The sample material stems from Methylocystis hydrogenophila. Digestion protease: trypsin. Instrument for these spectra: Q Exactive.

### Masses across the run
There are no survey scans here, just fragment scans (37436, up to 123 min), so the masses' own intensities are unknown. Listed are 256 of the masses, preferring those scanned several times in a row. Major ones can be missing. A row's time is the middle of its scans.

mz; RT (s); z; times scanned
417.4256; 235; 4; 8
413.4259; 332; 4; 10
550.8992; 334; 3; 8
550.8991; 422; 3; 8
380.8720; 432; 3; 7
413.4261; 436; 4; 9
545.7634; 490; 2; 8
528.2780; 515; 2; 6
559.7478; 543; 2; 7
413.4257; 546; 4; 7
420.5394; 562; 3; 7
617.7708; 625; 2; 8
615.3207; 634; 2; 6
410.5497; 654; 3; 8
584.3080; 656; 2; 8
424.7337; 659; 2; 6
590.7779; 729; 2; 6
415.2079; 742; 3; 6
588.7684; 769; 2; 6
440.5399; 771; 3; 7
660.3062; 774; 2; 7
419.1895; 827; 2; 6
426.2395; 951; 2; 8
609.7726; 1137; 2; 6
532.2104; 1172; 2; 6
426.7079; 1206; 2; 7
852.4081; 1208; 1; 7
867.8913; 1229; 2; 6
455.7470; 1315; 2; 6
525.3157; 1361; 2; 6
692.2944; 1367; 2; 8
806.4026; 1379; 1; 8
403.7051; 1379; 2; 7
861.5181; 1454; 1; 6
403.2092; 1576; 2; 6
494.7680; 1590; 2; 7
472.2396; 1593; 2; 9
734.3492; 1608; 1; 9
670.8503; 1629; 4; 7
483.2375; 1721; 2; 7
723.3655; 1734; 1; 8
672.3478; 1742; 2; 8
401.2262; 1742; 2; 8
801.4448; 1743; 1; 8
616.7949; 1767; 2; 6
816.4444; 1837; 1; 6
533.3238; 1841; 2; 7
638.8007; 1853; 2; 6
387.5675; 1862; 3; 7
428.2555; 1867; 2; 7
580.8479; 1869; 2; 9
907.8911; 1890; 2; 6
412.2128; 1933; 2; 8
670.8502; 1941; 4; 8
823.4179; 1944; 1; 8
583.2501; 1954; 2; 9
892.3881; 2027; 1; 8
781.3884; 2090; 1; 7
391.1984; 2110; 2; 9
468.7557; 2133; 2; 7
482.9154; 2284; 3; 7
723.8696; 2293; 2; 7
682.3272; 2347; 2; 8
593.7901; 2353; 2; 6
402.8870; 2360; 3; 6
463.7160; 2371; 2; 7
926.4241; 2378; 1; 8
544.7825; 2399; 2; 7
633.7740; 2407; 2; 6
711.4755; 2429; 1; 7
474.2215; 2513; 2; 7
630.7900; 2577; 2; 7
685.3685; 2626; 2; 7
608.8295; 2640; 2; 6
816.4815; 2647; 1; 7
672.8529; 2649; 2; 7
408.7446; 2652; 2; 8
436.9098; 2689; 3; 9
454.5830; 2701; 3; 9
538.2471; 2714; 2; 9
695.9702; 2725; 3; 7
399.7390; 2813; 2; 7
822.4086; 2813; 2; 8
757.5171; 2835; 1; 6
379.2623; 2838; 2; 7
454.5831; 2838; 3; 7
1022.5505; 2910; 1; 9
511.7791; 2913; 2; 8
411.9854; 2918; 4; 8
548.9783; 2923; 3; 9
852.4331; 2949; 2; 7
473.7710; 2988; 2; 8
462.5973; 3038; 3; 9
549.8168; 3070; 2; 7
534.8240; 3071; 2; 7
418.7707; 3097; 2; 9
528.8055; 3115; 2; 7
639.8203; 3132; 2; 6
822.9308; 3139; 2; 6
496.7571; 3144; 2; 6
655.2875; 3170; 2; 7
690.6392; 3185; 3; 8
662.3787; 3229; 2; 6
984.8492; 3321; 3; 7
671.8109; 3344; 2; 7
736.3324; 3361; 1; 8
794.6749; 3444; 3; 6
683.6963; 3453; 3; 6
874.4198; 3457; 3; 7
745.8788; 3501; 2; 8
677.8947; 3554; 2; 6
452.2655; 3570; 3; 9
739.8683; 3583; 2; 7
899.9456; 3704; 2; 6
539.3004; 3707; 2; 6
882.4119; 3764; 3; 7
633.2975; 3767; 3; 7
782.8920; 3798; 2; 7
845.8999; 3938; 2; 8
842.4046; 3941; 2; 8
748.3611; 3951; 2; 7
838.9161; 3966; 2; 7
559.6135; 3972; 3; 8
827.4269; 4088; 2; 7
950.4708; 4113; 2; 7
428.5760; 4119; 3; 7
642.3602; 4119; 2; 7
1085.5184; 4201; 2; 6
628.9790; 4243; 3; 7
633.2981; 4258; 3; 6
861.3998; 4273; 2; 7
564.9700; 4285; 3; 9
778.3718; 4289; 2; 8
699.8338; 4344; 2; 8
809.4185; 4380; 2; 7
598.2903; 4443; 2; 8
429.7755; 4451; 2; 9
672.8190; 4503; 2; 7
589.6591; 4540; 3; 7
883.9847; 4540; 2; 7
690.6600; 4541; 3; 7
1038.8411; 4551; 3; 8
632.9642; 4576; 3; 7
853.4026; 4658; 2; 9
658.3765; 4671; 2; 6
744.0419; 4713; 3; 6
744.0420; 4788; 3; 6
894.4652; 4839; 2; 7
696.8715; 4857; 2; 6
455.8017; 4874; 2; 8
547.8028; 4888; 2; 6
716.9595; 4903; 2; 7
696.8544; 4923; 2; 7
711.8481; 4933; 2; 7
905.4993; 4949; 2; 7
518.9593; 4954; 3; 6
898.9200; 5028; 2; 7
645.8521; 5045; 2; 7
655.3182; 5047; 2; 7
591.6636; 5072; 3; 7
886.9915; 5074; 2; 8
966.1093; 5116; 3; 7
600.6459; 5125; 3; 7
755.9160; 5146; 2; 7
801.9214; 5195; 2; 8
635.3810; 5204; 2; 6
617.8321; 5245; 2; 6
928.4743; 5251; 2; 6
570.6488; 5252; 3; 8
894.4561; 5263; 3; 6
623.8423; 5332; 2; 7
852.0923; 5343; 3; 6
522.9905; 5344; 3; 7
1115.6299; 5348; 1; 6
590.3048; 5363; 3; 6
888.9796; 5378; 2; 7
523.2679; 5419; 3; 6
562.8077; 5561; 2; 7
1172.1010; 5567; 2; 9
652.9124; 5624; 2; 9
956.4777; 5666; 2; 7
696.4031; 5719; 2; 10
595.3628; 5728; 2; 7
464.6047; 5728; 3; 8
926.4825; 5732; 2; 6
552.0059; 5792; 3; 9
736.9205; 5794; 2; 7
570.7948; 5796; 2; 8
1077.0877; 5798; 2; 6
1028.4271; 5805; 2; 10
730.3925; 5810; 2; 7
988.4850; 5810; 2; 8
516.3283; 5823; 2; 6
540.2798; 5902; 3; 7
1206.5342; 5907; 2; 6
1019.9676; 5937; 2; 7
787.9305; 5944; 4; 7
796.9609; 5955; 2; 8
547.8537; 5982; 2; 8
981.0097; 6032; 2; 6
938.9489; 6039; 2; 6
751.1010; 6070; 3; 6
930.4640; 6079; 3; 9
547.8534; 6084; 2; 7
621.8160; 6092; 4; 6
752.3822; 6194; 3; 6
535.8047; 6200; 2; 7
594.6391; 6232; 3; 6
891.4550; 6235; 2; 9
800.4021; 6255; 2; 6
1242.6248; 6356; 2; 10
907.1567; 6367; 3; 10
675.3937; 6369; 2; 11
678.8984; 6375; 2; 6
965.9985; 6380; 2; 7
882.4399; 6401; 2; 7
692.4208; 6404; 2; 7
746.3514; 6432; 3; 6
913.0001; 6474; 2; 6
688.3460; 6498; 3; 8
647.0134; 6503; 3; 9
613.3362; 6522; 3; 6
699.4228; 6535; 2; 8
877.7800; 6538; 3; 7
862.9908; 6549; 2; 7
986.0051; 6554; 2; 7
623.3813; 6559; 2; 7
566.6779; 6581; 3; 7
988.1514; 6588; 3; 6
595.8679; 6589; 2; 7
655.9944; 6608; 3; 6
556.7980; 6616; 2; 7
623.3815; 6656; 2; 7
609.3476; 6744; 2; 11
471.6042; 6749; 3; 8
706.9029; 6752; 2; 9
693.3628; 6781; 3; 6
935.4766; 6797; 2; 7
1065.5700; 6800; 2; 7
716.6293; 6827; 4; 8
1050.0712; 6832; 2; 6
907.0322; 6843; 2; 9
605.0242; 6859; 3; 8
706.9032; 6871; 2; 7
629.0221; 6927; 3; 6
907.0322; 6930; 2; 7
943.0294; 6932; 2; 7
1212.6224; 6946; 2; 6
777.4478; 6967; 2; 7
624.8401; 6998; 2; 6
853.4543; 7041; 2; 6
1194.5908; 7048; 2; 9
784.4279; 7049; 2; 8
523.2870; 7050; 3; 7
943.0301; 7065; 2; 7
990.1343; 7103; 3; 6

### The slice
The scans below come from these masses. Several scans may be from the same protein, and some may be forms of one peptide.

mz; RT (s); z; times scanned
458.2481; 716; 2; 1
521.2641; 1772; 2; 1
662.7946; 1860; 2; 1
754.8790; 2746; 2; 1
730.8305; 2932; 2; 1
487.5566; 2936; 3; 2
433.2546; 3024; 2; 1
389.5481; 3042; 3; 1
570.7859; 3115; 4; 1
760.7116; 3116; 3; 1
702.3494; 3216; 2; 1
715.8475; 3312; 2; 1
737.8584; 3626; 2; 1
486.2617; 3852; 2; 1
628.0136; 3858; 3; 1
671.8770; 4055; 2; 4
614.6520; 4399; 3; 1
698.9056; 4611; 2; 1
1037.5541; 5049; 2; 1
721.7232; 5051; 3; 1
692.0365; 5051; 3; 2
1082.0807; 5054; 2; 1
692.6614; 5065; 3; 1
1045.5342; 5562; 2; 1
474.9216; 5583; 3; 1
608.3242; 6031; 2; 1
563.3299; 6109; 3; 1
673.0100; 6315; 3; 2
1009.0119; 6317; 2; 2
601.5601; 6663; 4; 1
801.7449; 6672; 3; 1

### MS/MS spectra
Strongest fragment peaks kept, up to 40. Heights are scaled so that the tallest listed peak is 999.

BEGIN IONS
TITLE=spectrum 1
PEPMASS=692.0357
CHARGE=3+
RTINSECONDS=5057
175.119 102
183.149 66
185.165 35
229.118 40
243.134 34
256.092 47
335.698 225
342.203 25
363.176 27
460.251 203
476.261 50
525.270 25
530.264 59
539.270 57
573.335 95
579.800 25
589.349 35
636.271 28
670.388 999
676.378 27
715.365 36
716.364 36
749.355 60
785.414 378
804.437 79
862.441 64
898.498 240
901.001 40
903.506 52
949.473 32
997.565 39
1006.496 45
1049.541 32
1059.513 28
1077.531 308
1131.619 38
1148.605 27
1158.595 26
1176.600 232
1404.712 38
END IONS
Fragment annotation:
670.388	y6
785.414	y7
1077.531	b12
898.498	y8
1176.600	b13
335.698	y6++
460.251	y4
175.119	y1
573.335	y5
862.441	b9
749.355	b8
530.264	b12-H2O++
539.270	b12++
476.261	PGAHI internal
256.092	b3-H2O
1006.496	b11
901.001	y18++
229.118	ID internal
997.565	y9
1404.712	b15
589.349	PGAHIL internal
949.473	b10
1049.541	a12
636.271	b7
1059.513	b12-H2O
363.176	PGAH internal
1148.605	a13
1158.595	b13-H2O
579.800	b13-H2O++
Proposed sequence: GSEPGAHILSGAVIDPIGLDR
Estimated confidence: 0.99
Source protein: Electron transfer flavoprotein-ubiquinone oxidoreductase (EHO51_09250, A0A3G8M707, Methylocystis rosea)

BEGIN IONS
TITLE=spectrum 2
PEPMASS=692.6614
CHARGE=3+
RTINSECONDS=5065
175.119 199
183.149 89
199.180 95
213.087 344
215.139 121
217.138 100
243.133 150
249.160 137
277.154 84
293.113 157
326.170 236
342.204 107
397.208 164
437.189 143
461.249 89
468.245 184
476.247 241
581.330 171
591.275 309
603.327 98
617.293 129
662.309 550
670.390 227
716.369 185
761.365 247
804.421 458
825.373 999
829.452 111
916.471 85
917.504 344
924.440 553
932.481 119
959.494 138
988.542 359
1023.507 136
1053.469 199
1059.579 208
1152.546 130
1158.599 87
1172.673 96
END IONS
Fragment annotation:
825.373	y7
924.440	b8
662.309	b6
591.275	y5
761.365	b7
476.247	y4
1053.469	b9
175.119	y1
293.113	YE internal
437.189	b3
249.160	a2
1023.507	y9
1152.546	b10
617.293	PAGVYE internal
277.154	b2
Proposed sequence: LYC(cam)PAGVYEVVYADEATR
Estimated confidence: 0.99
Source protein: Electron transfer flavoprotein-ubiquinone oxidoreductase (EHO51_09250, A0A3G8M707, Methylocystis rosea)

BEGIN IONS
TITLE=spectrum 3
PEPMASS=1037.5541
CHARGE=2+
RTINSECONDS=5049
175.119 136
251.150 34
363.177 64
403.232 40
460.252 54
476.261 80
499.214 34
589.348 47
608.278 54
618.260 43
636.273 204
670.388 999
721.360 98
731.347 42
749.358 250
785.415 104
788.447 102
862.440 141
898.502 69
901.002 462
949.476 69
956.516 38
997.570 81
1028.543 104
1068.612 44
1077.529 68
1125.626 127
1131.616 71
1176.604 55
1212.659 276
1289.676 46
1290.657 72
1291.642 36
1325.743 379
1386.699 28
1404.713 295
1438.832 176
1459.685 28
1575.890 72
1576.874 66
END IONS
Same neutral mass as scan 1, in a different charge state and at about the same time. Shared peaks include that scan's b15, y1, y4, y6, y7, y8, y9 and y18++.
Fragment annotation:
670.388	y6
901.002	y18++
1325.743	y13
1404.713	b15
1212.659	y12
749.358	b8
636.273	b7
1438.832	y14
862.440	b9
175.119	y1
1125.626	y11
1028.543	parent-H2O++
785.415	y7
788.447	y15++
721.360	a8
997.570	y9
476.261	PGAHI internal
1575.890	y15
898.502	y8
949.476	b10
1077.529	b12
363.177	PGAH internal
1176.604	b13
608.278	a7
460.252	y4
589.348	PGAHIL internal
1289.676	b14
1068.612	y10
618.260	b7-H2O
731.347	b8-H2O
403.232	y3
956.516	y19-H2O++
499.214	b6
251.150	HI internal
1386.699	b15-H2O
Proposed sequence: GSEPGAHILSGAVIDPIGLDR
Estimated confidence: 0.90
Source protein: Electron transfer flavoprotein-ubiquinone oxidoreductase (EHO51_09250, A0A3G8M707, Methylocystis rosea)

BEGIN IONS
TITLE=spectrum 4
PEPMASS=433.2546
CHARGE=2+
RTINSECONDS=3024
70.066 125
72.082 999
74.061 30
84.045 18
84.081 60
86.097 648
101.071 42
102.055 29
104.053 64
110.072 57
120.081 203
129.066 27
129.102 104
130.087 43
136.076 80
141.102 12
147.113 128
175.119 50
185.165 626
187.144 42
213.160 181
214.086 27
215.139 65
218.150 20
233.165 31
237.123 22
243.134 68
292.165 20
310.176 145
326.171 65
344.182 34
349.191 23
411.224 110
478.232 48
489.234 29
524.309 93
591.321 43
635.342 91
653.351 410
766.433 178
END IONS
Fragment annotation:
72.082	imm(V)
86.097	imm(L/I)
185.165	a2
653.351	y5
213.160	b2
766.433	y6
310.176	y2
147.113	y1
411.224	y3
129.102	y1-H2O
524.309	y4
635.342	y5-H2O
136.076	imm(Y)
243.134	LE internal
215.139	LT internal
326.171	ELT-H2O internal
84.081	imm(K-NH3)
130.087	y1-NH3
187.144	LT-CO internal
344.182	ELT internal
74.061	imm(T)
102.055	imm(E)
292.165	y2-H2O
84.045	imm(E-H2O)
Proposed sequence: VLELTYK
Estimated confidence: 0.99
Source protein: M3 family peptidase (EHO51_12880, A0A3G8M8M5, Methylocystis rosea)

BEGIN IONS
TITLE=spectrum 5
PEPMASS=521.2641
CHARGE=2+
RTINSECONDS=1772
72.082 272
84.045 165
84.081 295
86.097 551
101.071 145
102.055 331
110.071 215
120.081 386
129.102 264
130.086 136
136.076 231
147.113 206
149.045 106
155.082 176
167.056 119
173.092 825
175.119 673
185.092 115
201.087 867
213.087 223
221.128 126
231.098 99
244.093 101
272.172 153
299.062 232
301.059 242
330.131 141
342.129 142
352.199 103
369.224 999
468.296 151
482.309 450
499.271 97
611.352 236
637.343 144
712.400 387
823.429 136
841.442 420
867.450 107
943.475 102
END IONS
Fragment annotation: -
Proposed sequence: unidentified

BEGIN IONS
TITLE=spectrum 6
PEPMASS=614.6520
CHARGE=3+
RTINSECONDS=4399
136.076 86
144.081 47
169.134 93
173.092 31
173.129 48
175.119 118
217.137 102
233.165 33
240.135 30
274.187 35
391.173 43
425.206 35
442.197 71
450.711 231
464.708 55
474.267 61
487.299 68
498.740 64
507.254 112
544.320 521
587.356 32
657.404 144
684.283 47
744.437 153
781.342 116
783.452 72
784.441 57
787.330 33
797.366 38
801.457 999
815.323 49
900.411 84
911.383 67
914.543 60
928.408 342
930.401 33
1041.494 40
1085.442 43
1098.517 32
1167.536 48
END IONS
Fragment annotation:
801.457	y8
544.320	y5
928.408	b8
744.437	y7
657.404	y6
175.119	y1
781.342	b7
217.137	a2
900.411	a8
783.452	y8-H2O
487.299	y4
911.383	b8-NH3
914.543	y9
464.708	b8++
1167.536	b11-H2O
391.173	b7++
1041.494	b9
274.187	y2
1098.517	b10
Proposed sequence: LMNNHGNFIGSLGNVVR
Estimated confidence: 0.99
Source protein: Electron transfer flavoprotein-ubiquinone oxidoreductase (EHO51_09250, A0A3G8M707, Methylocystis rosea)

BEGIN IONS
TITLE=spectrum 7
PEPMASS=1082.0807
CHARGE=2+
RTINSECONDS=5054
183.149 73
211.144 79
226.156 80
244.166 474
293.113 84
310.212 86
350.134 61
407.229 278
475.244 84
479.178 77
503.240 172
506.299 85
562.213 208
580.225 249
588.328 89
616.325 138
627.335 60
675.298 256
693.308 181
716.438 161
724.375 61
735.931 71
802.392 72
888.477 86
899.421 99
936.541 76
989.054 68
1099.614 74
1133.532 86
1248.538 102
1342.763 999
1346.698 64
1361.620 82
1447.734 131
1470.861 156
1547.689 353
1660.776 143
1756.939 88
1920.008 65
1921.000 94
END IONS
Fragment annotation:
1342.763	y12
244.166	y2
407.229	y3
675.298	b6-H2O
580.225	b5
562.213	b5-H2O
693.308	b6
716.438	y6
1470.861	y13
1447.734	b13
1921.000	b17 isotope
1756.939	b16
310.212	PIV internal
506.299	y4
293.113	YE internal
226.156	y2-H2O
211.144	PL internal
479.178	b4
183.149	PL-CO internal
735.931	y13++
989.054	y17++
1920.008	b17
1346.698	b12
350.134	b3
724.375	b13++
627.335	PLSEVT internal
Proposed sequence: ADYETLKPLSEVTPIVYPK
Estimated confidence: 0.99
Source protein: Electron transfer flavoprotein-ubiquinone oxidoreductase (EHO51_09250, A0A3G8M707, Methylocystis rosea)

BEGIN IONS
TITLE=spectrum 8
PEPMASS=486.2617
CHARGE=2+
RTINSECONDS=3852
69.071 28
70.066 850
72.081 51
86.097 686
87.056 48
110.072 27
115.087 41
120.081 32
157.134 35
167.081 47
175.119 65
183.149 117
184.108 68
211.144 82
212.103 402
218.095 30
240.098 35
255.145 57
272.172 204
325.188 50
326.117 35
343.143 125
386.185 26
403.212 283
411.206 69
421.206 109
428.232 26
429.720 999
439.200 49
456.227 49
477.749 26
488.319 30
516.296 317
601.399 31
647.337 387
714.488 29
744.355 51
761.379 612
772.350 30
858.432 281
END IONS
Fragment annotation:
429.720	y7++
70.066	imm(P)
86.097	imm(L/I)
761.379	y6
212.103	PN internal
647.337	y5
516.296	y4
403.212	y3
858.432	y7
272.172	y2
343.143	PNM internal
183.149	a2
421.206	y7-NH3++
211.144	b2
184.108	PN-CO internal
175.119	y1
255.145	y2-NH3
744.355	y6-NH3
325.188	b3
456.227	b4
439.200	b4-NH3
87.056	imm(N)
477.749	parent-NH3++
386.185	y3-NH3
428.232	a4
Proposed sequence: IPNMLMPR
Estimated confidence: 0.99
Source protein: Electron transfer flavoprotein-ubiquinone oxidoreductase (EHO51_09250, A0A3G8M707, Methylocystis rosea)

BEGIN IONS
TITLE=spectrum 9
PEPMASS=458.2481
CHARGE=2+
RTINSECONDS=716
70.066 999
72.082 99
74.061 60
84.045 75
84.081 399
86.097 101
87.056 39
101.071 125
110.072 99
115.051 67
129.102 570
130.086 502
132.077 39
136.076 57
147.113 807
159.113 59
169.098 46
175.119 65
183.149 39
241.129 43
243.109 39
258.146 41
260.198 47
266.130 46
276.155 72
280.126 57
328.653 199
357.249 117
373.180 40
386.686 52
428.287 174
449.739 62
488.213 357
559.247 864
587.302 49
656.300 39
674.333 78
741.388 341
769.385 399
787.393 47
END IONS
Fragment annotation:
70.066	imm(P)
559.247	b5
147.113	y1
129.102	y1-H2O
130.086	y1-NH3
769.385	b7
84.081	imm(K-NH3)
488.213	b4
741.388	a7
328.653	b6++
428.287	y4
357.249	y3
86.097	imm(L/I)
449.739	parent-NH3++
74.061	a1
280.126	b5++
260.198	y2
169.098	AP internal
241.129	b2-NH3
373.180	b3
656.300	b6
Proposed sequence: TRDDAPLK
Estimated confidence: 0.99
Source protein: Electron transfer flavoprotein-ubiquinone oxidoreductase (EHO51_09250, A0A3G8M707, Methylocystis rosea)

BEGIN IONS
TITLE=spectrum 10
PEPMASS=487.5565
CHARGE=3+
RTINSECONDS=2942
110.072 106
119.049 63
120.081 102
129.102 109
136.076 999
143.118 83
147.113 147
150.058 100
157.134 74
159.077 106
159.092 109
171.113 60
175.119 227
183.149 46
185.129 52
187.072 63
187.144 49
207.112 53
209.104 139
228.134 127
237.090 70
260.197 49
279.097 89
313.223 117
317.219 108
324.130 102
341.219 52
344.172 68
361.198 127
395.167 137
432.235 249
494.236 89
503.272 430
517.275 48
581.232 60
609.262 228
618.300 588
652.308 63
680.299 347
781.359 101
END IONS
Fragment annotation:
136.076	imm(Y)
618.300	y5
503.272	y4
680.299	b7
432.235	y3
609.262	b6
175.119	y1
209.104	b2
395.167	b4
361.198	y2
159.092	imm(W)
110.072	imm(H)
159.077	DA-CO internal
324.130	b3
781.359	y6
494.236	b5
279.097	YD internal
143.118	AV-CO internal
344.172	y2-NH3
652.308	a7
187.072	DA internal
171.113	AV internal
Proposed sequence: AHDAVDAYDAAWR
Estimated confidence: 0.99
Source protein: a variant or close relative of Electron transfer flavoprotein-ubiquinone oxidoreductase (EHO51_09250, A0A3G8M707, Methylocystis rosea)

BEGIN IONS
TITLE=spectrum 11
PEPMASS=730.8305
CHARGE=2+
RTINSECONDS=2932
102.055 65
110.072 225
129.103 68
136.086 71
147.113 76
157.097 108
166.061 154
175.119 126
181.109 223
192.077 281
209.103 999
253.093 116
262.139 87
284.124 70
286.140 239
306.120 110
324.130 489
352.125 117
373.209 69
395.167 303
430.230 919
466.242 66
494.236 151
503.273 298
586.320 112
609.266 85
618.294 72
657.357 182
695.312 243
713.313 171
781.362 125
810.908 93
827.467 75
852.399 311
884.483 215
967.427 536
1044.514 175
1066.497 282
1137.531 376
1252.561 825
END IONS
Same neutral mass as scan 10, in a different charge state and at about the same time. Shared peaks include scan 10's b3, b4, b5, b6, y1, y4, y5 and y6.
Fragment annotation:
209.103	b2
1252.561	y11
967.427	y8
324.130	b3
1137.531	y10
852.399	y7
395.167	b4
503.273	y4
1066.497	y9
695.312	y12++
286.140	DAV internal
110.072	imm(H)
181.109	a2
494.236	b5
175.119	y1
781.362	y6
253.093	HD internal
306.120	b3-H2O
609.266	b6
618.294	y5
466.242	a5
Proposed sequence: AHDAVDAYDAAWR
Estimated confidence: 0.99
Source protein: a variant or close relative of Electron transfer flavoprotein-ubiquinone oxidoreductase (EHO51_09250, A0A3G8M707, Methylocystis rosea)

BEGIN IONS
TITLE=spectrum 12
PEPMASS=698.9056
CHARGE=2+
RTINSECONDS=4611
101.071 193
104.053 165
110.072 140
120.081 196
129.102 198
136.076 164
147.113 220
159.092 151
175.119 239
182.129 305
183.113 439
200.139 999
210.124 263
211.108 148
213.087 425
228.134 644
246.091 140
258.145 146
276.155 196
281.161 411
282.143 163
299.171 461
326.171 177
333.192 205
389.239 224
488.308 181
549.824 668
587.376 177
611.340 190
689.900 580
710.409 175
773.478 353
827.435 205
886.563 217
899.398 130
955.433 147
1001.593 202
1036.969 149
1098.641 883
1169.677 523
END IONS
Fragment annotation:
200.139	a2
1098.641	y10
549.824	y10++
228.134	b2
689.900	parent-H2O++
1169.677	y11
299.171	b3
213.087	PD internal
281.161	b3-H2O
773.478	y7
210.124	b2-H2O
389.239	y3
147.113	y1
886.563	y8
1001.593	y9
129.102	y1-H2O
276.155	y2
101.071	a1
611.340	PDLSVV internal
488.308	y4
587.376	y5
326.171	PDL internal
282.143	b3-NH3
211.108	b2-NH3
258.145	y2-H2O
Proposed sequence: QVAPDLSVVVIEK
Estimated confidence: 0.99
Source protein: Electron transfer flavoprotein-ubiquinone oxidoreductase (EHO51_09250, A0A3G8M707, Methylocystis rosea)

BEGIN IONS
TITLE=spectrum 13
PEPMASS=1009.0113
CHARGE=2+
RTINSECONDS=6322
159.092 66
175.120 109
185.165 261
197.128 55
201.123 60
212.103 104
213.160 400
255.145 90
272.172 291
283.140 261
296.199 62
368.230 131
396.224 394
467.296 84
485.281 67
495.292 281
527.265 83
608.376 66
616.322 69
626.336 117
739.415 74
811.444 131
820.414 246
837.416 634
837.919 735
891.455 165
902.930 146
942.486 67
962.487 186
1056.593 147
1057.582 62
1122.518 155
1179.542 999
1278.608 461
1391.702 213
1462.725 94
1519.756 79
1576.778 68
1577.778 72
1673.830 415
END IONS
Fragment annotation:
1179.542	y11
837.919	y17++ isotope
837.416	y17++
1278.608	y12
1673.830	y17
213.160	b2
396.224	PGGAL internal
272.172	y2
495.292	PGGALV internal
283.140	PGGA internal
185.165	a2
820.414	y7
1391.702	y13
962.487	y9
891.455	y8
1122.518	y10
902.930	y18++
626.336	b7
175.120	y1
212.103	PGG internal
1462.725	y14
255.145	y2-NH3
1519.756	y15
739.415	b8
1577.778	y16 isotope
616.322	y5
1576.778	y16
485.281	y4
197.128	VP internal
Proposed sequence: LVMPGGALVGC(cam)AAGFMNVPR
Estimated confidence: 0.99
Source protein: Electron transfer flavoprotein-ubiquinone oxidoreductase (EHO51_09250, A0A3G8M707, Methylocystis rosea)

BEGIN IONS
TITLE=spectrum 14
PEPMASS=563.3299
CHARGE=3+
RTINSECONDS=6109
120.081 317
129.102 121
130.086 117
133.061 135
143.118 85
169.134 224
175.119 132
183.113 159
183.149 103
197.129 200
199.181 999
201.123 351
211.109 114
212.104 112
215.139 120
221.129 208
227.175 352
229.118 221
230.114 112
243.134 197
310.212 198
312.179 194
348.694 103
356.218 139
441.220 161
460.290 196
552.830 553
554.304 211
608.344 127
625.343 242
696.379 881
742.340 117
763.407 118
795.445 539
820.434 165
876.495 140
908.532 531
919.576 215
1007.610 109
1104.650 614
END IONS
Fragment annotation: -
Proposed sequence: unidentified

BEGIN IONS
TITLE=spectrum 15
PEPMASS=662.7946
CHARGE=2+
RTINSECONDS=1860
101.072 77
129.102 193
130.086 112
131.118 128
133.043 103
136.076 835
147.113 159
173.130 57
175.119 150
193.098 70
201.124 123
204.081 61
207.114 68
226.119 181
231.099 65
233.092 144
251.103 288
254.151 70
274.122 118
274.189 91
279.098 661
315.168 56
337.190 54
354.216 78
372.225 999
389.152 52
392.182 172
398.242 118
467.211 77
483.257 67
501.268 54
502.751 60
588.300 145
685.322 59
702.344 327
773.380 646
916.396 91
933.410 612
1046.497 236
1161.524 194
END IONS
Fragment annotation:
372.225	y3
136.076	imm(Y)
279.098	b2
773.380	y7
933.410	y8
702.344	y6
251.103	a2
1046.497	y9
1161.524	y10
129.102	y1-H2O
226.119	PQ internal
392.182	b3
147.113	y1
588.300	y5
274.122	LC(cam) internal
130.086	y1-NH3
133.043	imm(C(cam))
354.216	y3-H2O
467.211	y8++
101.072	imm(Q)
483.257	y4-H2O
685.322	y6-NH3
501.268	y4
389.152	DLC(cam) internal
Proposed sequence: YDLC(cam)ANSEPQK
Estimated confidence: 0.99
Source protein: Electron transfer flavoprotein-ubiquinone oxidoreductase (EHO51_09250, A0A3G8M707, Methylocystis rosea)

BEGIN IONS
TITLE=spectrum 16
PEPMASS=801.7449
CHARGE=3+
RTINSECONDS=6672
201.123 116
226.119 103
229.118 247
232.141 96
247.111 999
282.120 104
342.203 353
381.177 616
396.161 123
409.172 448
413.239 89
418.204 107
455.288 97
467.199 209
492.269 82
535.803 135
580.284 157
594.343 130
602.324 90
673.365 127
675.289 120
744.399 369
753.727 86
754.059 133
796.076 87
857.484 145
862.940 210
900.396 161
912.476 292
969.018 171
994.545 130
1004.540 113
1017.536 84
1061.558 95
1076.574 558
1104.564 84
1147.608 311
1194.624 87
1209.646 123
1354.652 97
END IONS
Fragment annotation: -
Proposed sequence: unknown

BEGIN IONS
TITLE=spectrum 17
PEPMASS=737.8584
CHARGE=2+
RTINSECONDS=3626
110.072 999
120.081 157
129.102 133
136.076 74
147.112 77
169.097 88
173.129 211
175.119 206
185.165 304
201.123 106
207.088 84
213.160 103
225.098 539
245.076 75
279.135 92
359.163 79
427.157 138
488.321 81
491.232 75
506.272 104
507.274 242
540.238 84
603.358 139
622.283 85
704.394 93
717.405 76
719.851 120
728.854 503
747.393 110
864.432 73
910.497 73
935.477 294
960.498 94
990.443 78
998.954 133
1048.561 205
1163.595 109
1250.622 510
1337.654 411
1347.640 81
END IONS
Fragment annotation:
110.072	imm(H)
225.098	b2
1250.622	y11
728.854	parent-H2O++
1337.654	y12
935.477	y8
173.129	IS-CO internal
175.119	y1
1048.561	y9
120.081	imm(F)
603.358	y5
427.157	b4
1163.595	y10
201.123	IS internal
169.097	PA internal
540.238	b5
207.088	b2-H2O
717.405	y6
Proposed sequence: HSSDISMNPALFR
Estimated confidence: 0.99
Source protein: M3 family peptidase (EHO51_12880, A0A3G8M8M5, Methylocystis rosea)

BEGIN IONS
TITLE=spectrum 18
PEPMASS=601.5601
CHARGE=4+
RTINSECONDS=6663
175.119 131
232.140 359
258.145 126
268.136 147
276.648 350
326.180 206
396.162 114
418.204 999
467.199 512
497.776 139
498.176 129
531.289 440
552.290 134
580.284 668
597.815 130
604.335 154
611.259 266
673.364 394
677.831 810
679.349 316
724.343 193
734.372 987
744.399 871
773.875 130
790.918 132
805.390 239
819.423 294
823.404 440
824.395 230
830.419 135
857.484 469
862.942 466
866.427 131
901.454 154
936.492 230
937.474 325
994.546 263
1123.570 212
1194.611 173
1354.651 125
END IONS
Fragment annotation: -
Proposed sequence: no confident match

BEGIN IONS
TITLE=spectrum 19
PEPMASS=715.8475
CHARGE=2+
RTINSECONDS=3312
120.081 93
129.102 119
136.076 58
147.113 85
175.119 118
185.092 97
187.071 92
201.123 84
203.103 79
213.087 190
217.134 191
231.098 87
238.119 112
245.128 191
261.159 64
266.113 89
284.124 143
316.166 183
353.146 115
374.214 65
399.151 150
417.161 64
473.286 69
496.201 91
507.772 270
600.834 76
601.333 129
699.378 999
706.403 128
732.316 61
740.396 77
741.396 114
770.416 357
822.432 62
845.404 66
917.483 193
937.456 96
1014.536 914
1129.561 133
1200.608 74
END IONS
Fragment annotation: -
Proposed sequence: none found

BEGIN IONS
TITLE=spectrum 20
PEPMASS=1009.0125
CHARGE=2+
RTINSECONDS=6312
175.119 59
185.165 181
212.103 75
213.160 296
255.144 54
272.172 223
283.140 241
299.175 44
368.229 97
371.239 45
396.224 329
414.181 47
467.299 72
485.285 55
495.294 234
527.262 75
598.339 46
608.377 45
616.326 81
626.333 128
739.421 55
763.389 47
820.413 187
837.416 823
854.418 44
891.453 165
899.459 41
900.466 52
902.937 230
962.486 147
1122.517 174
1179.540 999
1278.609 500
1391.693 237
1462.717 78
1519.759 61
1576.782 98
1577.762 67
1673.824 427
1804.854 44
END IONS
Same precursor as scan 13 and at about the same time. The peaks in common include scan 13's y12, y13, y14, y15, y16, y17, y17++ and y18++.
Fragment annotation:
1179.540	y11
837.416	y17++
1278.609	y12
1673.824	y17
396.224	PGGAL internal
213.160	b2
283.140	PGGA internal
1391.693	y13
495.294	PGGALV internal
902.937	y18++
272.172	y2
820.413	y7
185.165	a2
1122.517	y10
891.453	y8
962.486	y9
626.333	b7
1576.782	y16
616.326	y5
1462.717	y14
212.103	PGG internal
1519.759	y15
175.119	y1
739.421	b8
485.285	y4
255.144	y2-NH3
763.389	y6
598.339	a7
371.239	y3
1804.854	y18
Proposed sequence: LVMPGGALVGC(cam)AAGFMNVPR
Estimated confidence: 0.99
Source protein: Electron transfer flavoprotein-ubiquinone oxidoreductase (EHO51_09250, A0A3G8M707, Methylocystis rosea)

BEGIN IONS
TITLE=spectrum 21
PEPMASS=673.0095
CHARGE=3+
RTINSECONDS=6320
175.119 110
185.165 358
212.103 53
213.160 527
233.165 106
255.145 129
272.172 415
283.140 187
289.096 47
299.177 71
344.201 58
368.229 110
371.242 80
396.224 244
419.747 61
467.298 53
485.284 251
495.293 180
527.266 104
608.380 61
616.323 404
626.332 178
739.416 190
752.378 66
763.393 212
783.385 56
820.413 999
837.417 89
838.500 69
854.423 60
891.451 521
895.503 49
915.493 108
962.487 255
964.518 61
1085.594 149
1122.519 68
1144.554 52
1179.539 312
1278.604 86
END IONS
The same neutral mass as scan 13, in a different charge state and at about the same time. Shared peaks include scan 13's y5, y7, y8, y9, y10, y11, y12 and y17++.
Fragment annotation:
820.413	y7
213.160	b2
891.451	y8
272.172	y2
616.323	y5
185.165	a2
1179.539	y11
962.487	y9
485.284	y4
396.224	PGGAL internal
763.393	y6
739.416	b8
283.140	PGGA internal
495.293	PGGALV internal
626.332	b7
255.145	y2-NH3
175.119	y1
837.417	y17++
1278.604	y12
371.242	y3
1122.519	y10
344.201	b3
212.103	PGG internal
895.503	b10
289.096	GC(cam)A internal
Proposed sequence: LVMPGGALVGC(cam)AAGFMNVPR
Estimated confidence: 0.99
Source protein: Electron transfer flavoprotein-ubiquinone oxidoreductase (EHO51_09250, A0A3G8M707, Methylocystis rosea)

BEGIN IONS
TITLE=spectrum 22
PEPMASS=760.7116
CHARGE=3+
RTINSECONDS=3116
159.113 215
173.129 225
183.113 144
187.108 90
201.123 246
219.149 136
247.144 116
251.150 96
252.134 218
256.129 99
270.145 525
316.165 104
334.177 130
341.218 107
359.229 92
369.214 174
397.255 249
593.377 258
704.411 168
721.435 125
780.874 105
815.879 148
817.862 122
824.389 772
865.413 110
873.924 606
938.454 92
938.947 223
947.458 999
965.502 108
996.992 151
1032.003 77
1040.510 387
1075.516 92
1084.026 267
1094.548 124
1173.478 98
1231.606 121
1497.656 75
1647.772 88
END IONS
Fragment annotation:
947.458	y16++
824.389	y14++
873.924	y15++
270.145	b3-H2O
1040.510	y18++
1084.026	y19++
593.377	y5
397.255	y3
201.123	b2
173.129	a2
938.947	y16-NH3++
159.113	SV-CO internal
369.214	b4-H2O
704.411	y6-NH3
996.992	y17++
815.879	y14-NH3++
183.113	b2-H2O
219.149	VF-CO internal
334.177	SVF internal
721.435	y6
1094.548	y9
1231.606	y10
247.144	VF internal
865.413	y15-NH3++
965.502	y8
780.874	y13++
316.165	SVF-H2O internal
251.150	HL internal
1075.516	y19-NH3++
938.454	y16-H2O++
187.108	SV internal
1647.772	y14
1032.003	y18-NH3++
Proposed sequence: LSSVFVSNTNHEEDQPVHLK
Estimated confidence: 0.99
Source protein: Electron transfer flavoprotein-ubiquinone oxidoreductase (EHO51_09250, A0A3G8M707, Methylocystis rosea)

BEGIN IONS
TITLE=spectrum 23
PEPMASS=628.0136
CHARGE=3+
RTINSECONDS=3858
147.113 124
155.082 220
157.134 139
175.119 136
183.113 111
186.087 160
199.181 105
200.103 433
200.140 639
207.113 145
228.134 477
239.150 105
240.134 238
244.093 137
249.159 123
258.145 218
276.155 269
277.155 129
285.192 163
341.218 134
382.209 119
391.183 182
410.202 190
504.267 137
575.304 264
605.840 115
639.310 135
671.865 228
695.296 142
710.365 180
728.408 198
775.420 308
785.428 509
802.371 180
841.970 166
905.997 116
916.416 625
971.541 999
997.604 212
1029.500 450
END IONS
Fragment annotation:
971.541	y9
200.140	LN-CO internal
785.428	y14++
228.134	LN internal
200.103	b3
775.420	y7
276.155	y2
575.304	y5
671.865	y12++
258.145	y2-H2O
728.408	y13++
410.202	b5-NH3
391.183	y3
841.970	y15++
504.267	y4
244.093	DQ internal
341.218	LNI internal
147.113	y1
905.997	y17++
605.840	y11-NH3++
Proposed sequence: AGALNIDQKPVSIAIDEK
Estimated confidence: 0.99
Source protein: Biopolymer transporter ExbD (F7D13_03145, A0ABX6EEN2, Methylocystis rosea)

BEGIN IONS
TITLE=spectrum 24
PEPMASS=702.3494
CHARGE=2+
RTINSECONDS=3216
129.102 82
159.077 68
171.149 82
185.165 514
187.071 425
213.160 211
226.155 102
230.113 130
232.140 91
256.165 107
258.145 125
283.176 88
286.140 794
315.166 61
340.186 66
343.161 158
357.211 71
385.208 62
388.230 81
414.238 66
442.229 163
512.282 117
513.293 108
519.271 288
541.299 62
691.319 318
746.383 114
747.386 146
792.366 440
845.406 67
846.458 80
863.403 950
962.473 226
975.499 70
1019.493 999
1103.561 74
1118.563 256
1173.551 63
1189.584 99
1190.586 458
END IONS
Fragment annotation:
1019.493	y11
863.403	y9
286.140	b3
792.366	y8
187.071	b2
691.319	y7
519.271	y5
1118.563	y12
962.473	y10
442.229	b5
230.113	ATG internal
258.145	a3
256.165	VVG internal
232.140	y2
388.230	y4
357.211	a4
159.077	a2
385.208	b4
541.299	b6
Proposed sequence: GEVVGVATGDMGVGR
Estimated confidence: 0.99
Source protein: Electron transfer flavoprotein-ubiquinone oxidoreductase (EHO51_09250, A0A3G8M707, Methylocystis rosea)

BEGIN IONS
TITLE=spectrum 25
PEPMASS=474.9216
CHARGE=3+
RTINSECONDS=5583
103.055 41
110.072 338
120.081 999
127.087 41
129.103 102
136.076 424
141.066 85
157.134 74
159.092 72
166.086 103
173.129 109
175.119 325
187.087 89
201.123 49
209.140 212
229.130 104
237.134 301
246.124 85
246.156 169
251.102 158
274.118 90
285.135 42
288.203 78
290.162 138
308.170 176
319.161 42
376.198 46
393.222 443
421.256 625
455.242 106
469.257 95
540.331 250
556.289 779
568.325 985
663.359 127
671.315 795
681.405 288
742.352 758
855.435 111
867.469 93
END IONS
Fragment annotation:
120.081	imm(F)
568.325	b5
671.315	y5
556.289	y4
742.352	y6
421.256	b4
393.222	y3
136.076	imm(Y)
110.072	imm(H)
175.119	y1
237.134	b2
681.405	b6
540.331	a5
209.140	a2
308.170	b3
246.156	y2
290.162	b3-H2O
855.435	y7
229.130	y2-NH3
867.469	b8
376.198	y3-NH3
Proposed sequence: HVALFLADYFAR
Estimated confidence: 0.99
Source protein: M3 family peptidase (EHO51_12880, A0A3G8M8M5, Methylocystis rosea)

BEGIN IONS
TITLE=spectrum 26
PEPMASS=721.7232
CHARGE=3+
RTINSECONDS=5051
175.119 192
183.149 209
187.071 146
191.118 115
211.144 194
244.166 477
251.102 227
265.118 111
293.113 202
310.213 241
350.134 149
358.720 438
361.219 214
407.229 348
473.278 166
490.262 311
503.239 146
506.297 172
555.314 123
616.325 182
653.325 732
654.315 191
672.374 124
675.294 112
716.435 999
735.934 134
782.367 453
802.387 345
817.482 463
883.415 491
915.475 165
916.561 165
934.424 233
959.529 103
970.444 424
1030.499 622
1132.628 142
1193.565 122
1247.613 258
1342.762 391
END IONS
Same neutral mass as scan 7, in a different charge state and at about the same time. The peaks in common include scan 7's b3, y2, y3, y4, y6, y12 and y13++.
Fragment annotation:
716.435	y6
244.166	y2
817.482	y7
358.720	y6++
1342.762	y12
407.229	y3
1247.613	b11
310.213	PIV internal
506.297	y4
473.278	PIVY internal
350.134	b3
187.071	b2
1132.628	y10
735.934	y13++
675.294	b6-H2O
Proposed sequence: ADYETLKPLSEVTPIVYPK
Estimated confidence: 0.99
Source protein: Electron transfer flavoprotein-ubiquinone oxidoreductase (EHO51_09250, A0A3G8M707, Methylocystis rosea)

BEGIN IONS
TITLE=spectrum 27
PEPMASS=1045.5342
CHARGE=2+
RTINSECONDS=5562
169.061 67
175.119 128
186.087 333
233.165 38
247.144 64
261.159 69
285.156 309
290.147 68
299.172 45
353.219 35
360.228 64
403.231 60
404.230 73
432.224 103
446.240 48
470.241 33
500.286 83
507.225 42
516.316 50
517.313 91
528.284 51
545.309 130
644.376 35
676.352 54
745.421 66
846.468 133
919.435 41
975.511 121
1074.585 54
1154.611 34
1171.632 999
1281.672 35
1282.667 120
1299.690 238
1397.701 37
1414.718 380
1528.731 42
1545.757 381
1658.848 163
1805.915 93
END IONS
Fragment annotation:
1171.632	y10
1545.757	y13
1414.718	y12
186.087	b2
285.156	b3
1299.690	y11
1658.848	y14
846.468	y7
545.309	b5
175.119	y1
975.511	y8
1282.667	y11-NH3
432.224	b4
1805.915	y15
517.313	a5
404.230	a4
261.159	FL internal
290.147	y2
169.061	b2-NH3
745.421	y6
247.144	VF internal
360.228	VFL internal
403.231	y3
676.352	b6
1074.585	y9
528.284	b5-NH3
516.316	y4
507.225	FLMD internal
1528.731	y13-NH3
919.435	b8
233.165	FL-CO internal
1397.701	y12-NH3
644.376	y5
1281.672	y11-H2O
1154.611	y10-NH3
Proposed sequence: GQVFLMDQPVETTQLLDR
Estimated confidence: 0.99
Source protein: Biopolymer transporter ExbD (F7D13_03145, A0ABX6EEN2, Methylocystis rosea)

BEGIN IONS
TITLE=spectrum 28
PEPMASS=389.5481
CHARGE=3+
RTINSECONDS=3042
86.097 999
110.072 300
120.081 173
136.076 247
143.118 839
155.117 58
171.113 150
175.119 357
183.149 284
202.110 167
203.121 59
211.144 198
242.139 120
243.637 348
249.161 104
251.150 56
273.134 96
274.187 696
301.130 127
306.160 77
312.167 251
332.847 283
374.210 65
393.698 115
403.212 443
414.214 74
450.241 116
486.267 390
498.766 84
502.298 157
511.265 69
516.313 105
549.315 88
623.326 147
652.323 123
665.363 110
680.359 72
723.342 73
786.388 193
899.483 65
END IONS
Fragment annotation:
86.097	imm(L/I)
143.118	a2
274.187	y2
486.267	y4
175.119	y1
243.637	y4++
110.072	imm(H)
183.149	LP-CO internal
332.847	y8+++
312.167	y5++
136.076	imm(Y)
211.144	LP internal
786.388	y6
171.113	b2
623.326	y5
301.130	YH internal
450.241	y7++
393.698	y6++
273.134	YH-CO internal
498.766	y8++
414.214	LYH internal
723.342	PLYHPD internal
511.265	PLYH internal
374.210	PLY internal
Proposed sequence: GLPLYHPDVR
Estimated confidence: 0.99
Source protein: M3 family peptidase (EHO51_12880, A0A3G8M8M5, Methylocystis rosea)

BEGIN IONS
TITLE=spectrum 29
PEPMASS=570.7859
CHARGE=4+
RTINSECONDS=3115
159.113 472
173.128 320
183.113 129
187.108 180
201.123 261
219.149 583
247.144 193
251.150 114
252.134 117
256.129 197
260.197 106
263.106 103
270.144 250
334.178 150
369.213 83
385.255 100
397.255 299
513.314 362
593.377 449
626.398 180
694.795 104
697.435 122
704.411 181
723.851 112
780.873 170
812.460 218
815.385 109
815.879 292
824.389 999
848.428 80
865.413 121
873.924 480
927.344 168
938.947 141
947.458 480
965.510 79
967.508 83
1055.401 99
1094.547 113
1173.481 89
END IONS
The same neutral mass as scan 22, at another charge and at about the same time. The peaks in common include scan 22's y3, y5, y8, y9, y13++, y14++, y15++ and y16++.
Fragment annotation:
824.389	y14++
219.149	VF-CO internal
873.924	y15++
947.458	y16++
159.113	SV-CO internal
593.377	y5
173.128	a2
397.255	y3
815.879	y14-NH3++
201.123	b2
270.144	b3-H2O
247.144	VF internal
704.411	y6-NH3
187.108	SV internal
780.873	y13++
334.178	SVF internal
938.947	y16-NH3++
183.113	b2-H2O
865.413	y15-NH3++
251.150	HL internal
1094.547	y9
723.851	y12++
815.385	y14-H2O++
260.197	y2
369.213	b4-H2O
965.510	y8
Proposed sequence: LSSVFVSNTNHEEDQPVHLK
Estimated confidence: 0.99
Source protein: Electron transfer flavoprotein-ubiquinone oxidoreductase (EHO51_09250, A0A3G8M707, Methylocystis rosea)

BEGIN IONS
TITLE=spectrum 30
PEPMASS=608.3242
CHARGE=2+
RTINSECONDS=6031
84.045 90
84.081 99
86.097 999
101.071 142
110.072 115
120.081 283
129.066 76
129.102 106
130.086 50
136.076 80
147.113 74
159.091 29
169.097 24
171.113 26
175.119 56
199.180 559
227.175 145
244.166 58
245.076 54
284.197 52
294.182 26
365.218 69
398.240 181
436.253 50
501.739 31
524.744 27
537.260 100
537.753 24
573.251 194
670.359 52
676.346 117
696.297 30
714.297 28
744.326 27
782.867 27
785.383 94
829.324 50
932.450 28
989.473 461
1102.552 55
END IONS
Fragment annotation:
86.097	imm(L/I)
199.180	a2
989.473	y9
120.081	imm(F)
227.175	b2
129.102	y1-H2O
84.081	imm(K-NH3)
785.383	y7
147.113	y1
365.218	y3
1102.552	y10
670.359	y6
284.197	b3
436.253	y4
130.086	y1-NH3
932.450	y8
294.182	y2
171.113	LG internal
Proposed sequence: LLGFDSFAAFK
Estimated confidence: 0.99
Source protein: M3 family peptidase (EHO51_12880, A0A3G8M8M5, Methylocystis rosea)

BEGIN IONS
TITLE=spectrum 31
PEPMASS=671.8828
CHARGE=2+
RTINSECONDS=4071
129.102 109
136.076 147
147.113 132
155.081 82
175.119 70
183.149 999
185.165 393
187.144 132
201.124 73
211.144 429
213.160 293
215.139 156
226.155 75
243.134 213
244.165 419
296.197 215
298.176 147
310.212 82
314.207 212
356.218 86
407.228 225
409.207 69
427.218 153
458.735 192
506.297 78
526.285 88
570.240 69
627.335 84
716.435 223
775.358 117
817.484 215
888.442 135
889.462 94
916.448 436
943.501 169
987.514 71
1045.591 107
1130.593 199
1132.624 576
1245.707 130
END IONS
Relative to scan 7, the neutral mass is about 820.40 Da lighter. Shared peaks include scan 7's y2, y3, y4 and y6. Moved by the same mass: that scan's b13 to 627.335 (b6 here).
Fragment annotation:
183.149	a2
1132.624	y10
211.144	b2
244.165	y2
185.165	IV-CO internal
213.160	IV internal
407.228	y3
716.435	y6
817.484	y7
427.218	b4
136.076	imm(Y)
298.176	b3
147.113	y1
1245.707	y11
129.102	y1-H2O
1045.591	y9
526.285	b5
627.335	b6
310.212	PIV internal
506.297	y4
226.155	y2-H2O
201.124	LS internal
409.207	b4-H2O
Proposed sequence: PLSEVTPIVYPK
Estimated confidence: 0.99
Source protein: Electron transfer flavoprotein-ubiquinone oxidoreductase (EHO51_09250, A0A3G8M707, Methylocystis rosea)

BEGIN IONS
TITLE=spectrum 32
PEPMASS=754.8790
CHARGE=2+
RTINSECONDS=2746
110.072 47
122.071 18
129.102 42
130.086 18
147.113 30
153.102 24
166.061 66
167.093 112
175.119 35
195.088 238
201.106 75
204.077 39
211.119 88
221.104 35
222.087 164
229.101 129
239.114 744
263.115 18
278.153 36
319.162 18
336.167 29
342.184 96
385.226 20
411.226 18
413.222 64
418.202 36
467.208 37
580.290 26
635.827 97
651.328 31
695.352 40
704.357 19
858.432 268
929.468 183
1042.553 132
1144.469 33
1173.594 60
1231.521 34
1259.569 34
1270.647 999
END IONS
Fragment annotation:
1270.647	y12
239.114	b2
858.432	y8
929.468	y9
1042.553	y10
229.101	PM internal
635.827	y12++
342.184	PMI internal
211.119	a2
201.106	PM-CO internal
413.222	PMIA internal
1173.594	y11
110.072	imm(H)
695.352	y13-H2O++
467.208	b4
418.202	y4
175.119	y1
221.104	b2-H2O
651.328	b6
336.167	b3
580.290	b5
704.357	y13++
Proposed sequence: THPMIAPTLEGGER
Estimated confidence: 0.99
Source protein: Electron transfer flavoprotein-ubiquinone oxidoreductase (EHO51_09250, A0A3G8M707, Methylocystis rosea)

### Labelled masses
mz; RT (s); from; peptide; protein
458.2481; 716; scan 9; TRDDAPLK; Electron transfer flavoprotein-ubiquinone oxidoreductase (A0A3G8M707)
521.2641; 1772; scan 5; unknown; -
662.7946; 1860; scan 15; YDLC(cam)ANSEPQK; Electron transfer flavoprotein-ubiquinone oxidoreductase (A0A3G8M707)
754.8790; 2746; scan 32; THPMIAPTLEGGER; Electron transfer flavoprotein-ubiquinone oxidoreductase (A0A3G8M707)
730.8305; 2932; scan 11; AHDAVDAYDAAWR; a variant or close relative of Electron transfer flavoprotein-ubiquinone oxidoreductase (A0A3G8M707)
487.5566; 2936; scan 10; AHDAVDAYDAAWR; a variant or close relative of Electron transfer flavoprotein-ubiquinone oxidoreductase (A0A3G8M707)
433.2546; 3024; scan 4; VLELTYK; M3 family peptidase (A0A3G8M8M5)
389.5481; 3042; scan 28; GLPLYHPDVR; M3 family peptidase (A0A3G8M8M5)
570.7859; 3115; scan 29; LSSVFVSNTNHEEDQPVHLK; Electron transfer flavoprotein-ubiquinone oxidoreductase (A0A3G8M707)
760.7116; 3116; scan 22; LSSVFVSNTNHEEDQPVHLK; Electron transfer flavoprotein-ubiquinone oxidoreductase (A0A3G8M707)
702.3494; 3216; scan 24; GEVVGVATGDMGVGR; Electron transfer flavoprotein-ubiquinone oxidoreductase (A0A3G8M707)
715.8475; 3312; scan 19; unknown; -
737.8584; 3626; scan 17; HSSDISMNPALFR; M3 family peptidase (A0A3G8M8M5)
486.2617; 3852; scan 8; IPNMLMPR; Electron transfer flavoprotein-ubiquinone oxidoreductase (A0A3G8M707)
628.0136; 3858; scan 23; AGALNIDQKPVSIAIDEK; Biopolymer transporter ExbD (A0ABX6EEN2)
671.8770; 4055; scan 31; PLSEVTPIVYPK; Electron transfer flavoprotein-ubiquinone oxidoreductase (A0A3G8M707)
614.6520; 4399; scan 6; LMNNHGNFIGSLGNVVR; Electron transfer flavoprotein-ubiquinone oxidoreductase (A0A3G8M707)
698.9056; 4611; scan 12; QVAPDLSVVVIEK; Electron transfer flavoprotein-ubiquinone oxidoreductase (A0A3G8M707)
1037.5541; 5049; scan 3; GSEPGAHILSGAVIDPIGLDR; Electron transfer flavoprotein-ubiquinone oxidoreductase (A0A3G8M707)
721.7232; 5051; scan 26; ADYETLKPLSEVTPIVYPK; Electron transfer flavoprotein-ubiquinone oxidoreductase (A0A3G8M707)
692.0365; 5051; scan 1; GSEPGAHILSGAVIDPIGLDR; Electron transfer flavoprotein-ubiquinone oxidoreductase (A0A3G8M707)
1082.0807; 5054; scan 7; ADYETLKPLSEVTPIVYPK; Electron transfer flavoprotein-ubiquinone oxidoreductase (A0A3G8M707)
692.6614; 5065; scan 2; LYC(cam)PAGVYEVVYADEATR; Electron transfer flavoprotein-ubiquinone oxidoreductase (A0A3G8M707)
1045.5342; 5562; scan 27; GQVFLMDQPVETTQLLDR; Biopolymer transporter ExbD (A0ABX6EEN2)
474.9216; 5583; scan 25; HVALFLADYFAR; M3 family peptidase (A0A3G8M8M5)
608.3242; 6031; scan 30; LLGFDSFAAFK; M3 family peptidase (A0A3G8M8M5)
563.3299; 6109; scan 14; unknown; -
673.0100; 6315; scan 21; LVMPGGALVGC(cam)AAGFMNVPR; Electron transfer flavoprotein-ubiquinone oxidoreductase (A0A3G8M707)
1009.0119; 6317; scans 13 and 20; LVMPGGALVGC(cam)AAGFMNVPR; Electron transfer flavoprotein-ubiquinone oxidoreductase (A0A3G8M707)
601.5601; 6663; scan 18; unknown; -
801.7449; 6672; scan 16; unknown; -

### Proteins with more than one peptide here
- Scans 1, 2, 3, 6, 7, 8, 9, 10, 11, 12, 13, 15, 20, 21, 22, 24, 26, 29, 31 and 32: 14 peptides of Electron transfer flavoprotein-ubiquinone oxidoreductase (EHO51_09250, A0A3G8M707, Methylocystis rosea) or of its close relatives.
- Scans 4, 17, 25, 28 and 30: 5 peptides of M3 family peptidase (EHO51_12880, A0A3G8M8M5, Methylocystis rosea). These scans cover residues 100-112, 133-139, 272-282, 383-392 and 403-414 of its 681 residues.
- Scans 23 and 27: 2 peptides of Biopolymer transporter ExbD (F7D13_03145, A0ABX6EEN2, Methylocystis rosea). These scans cover residues 64-99 of its 149 residues.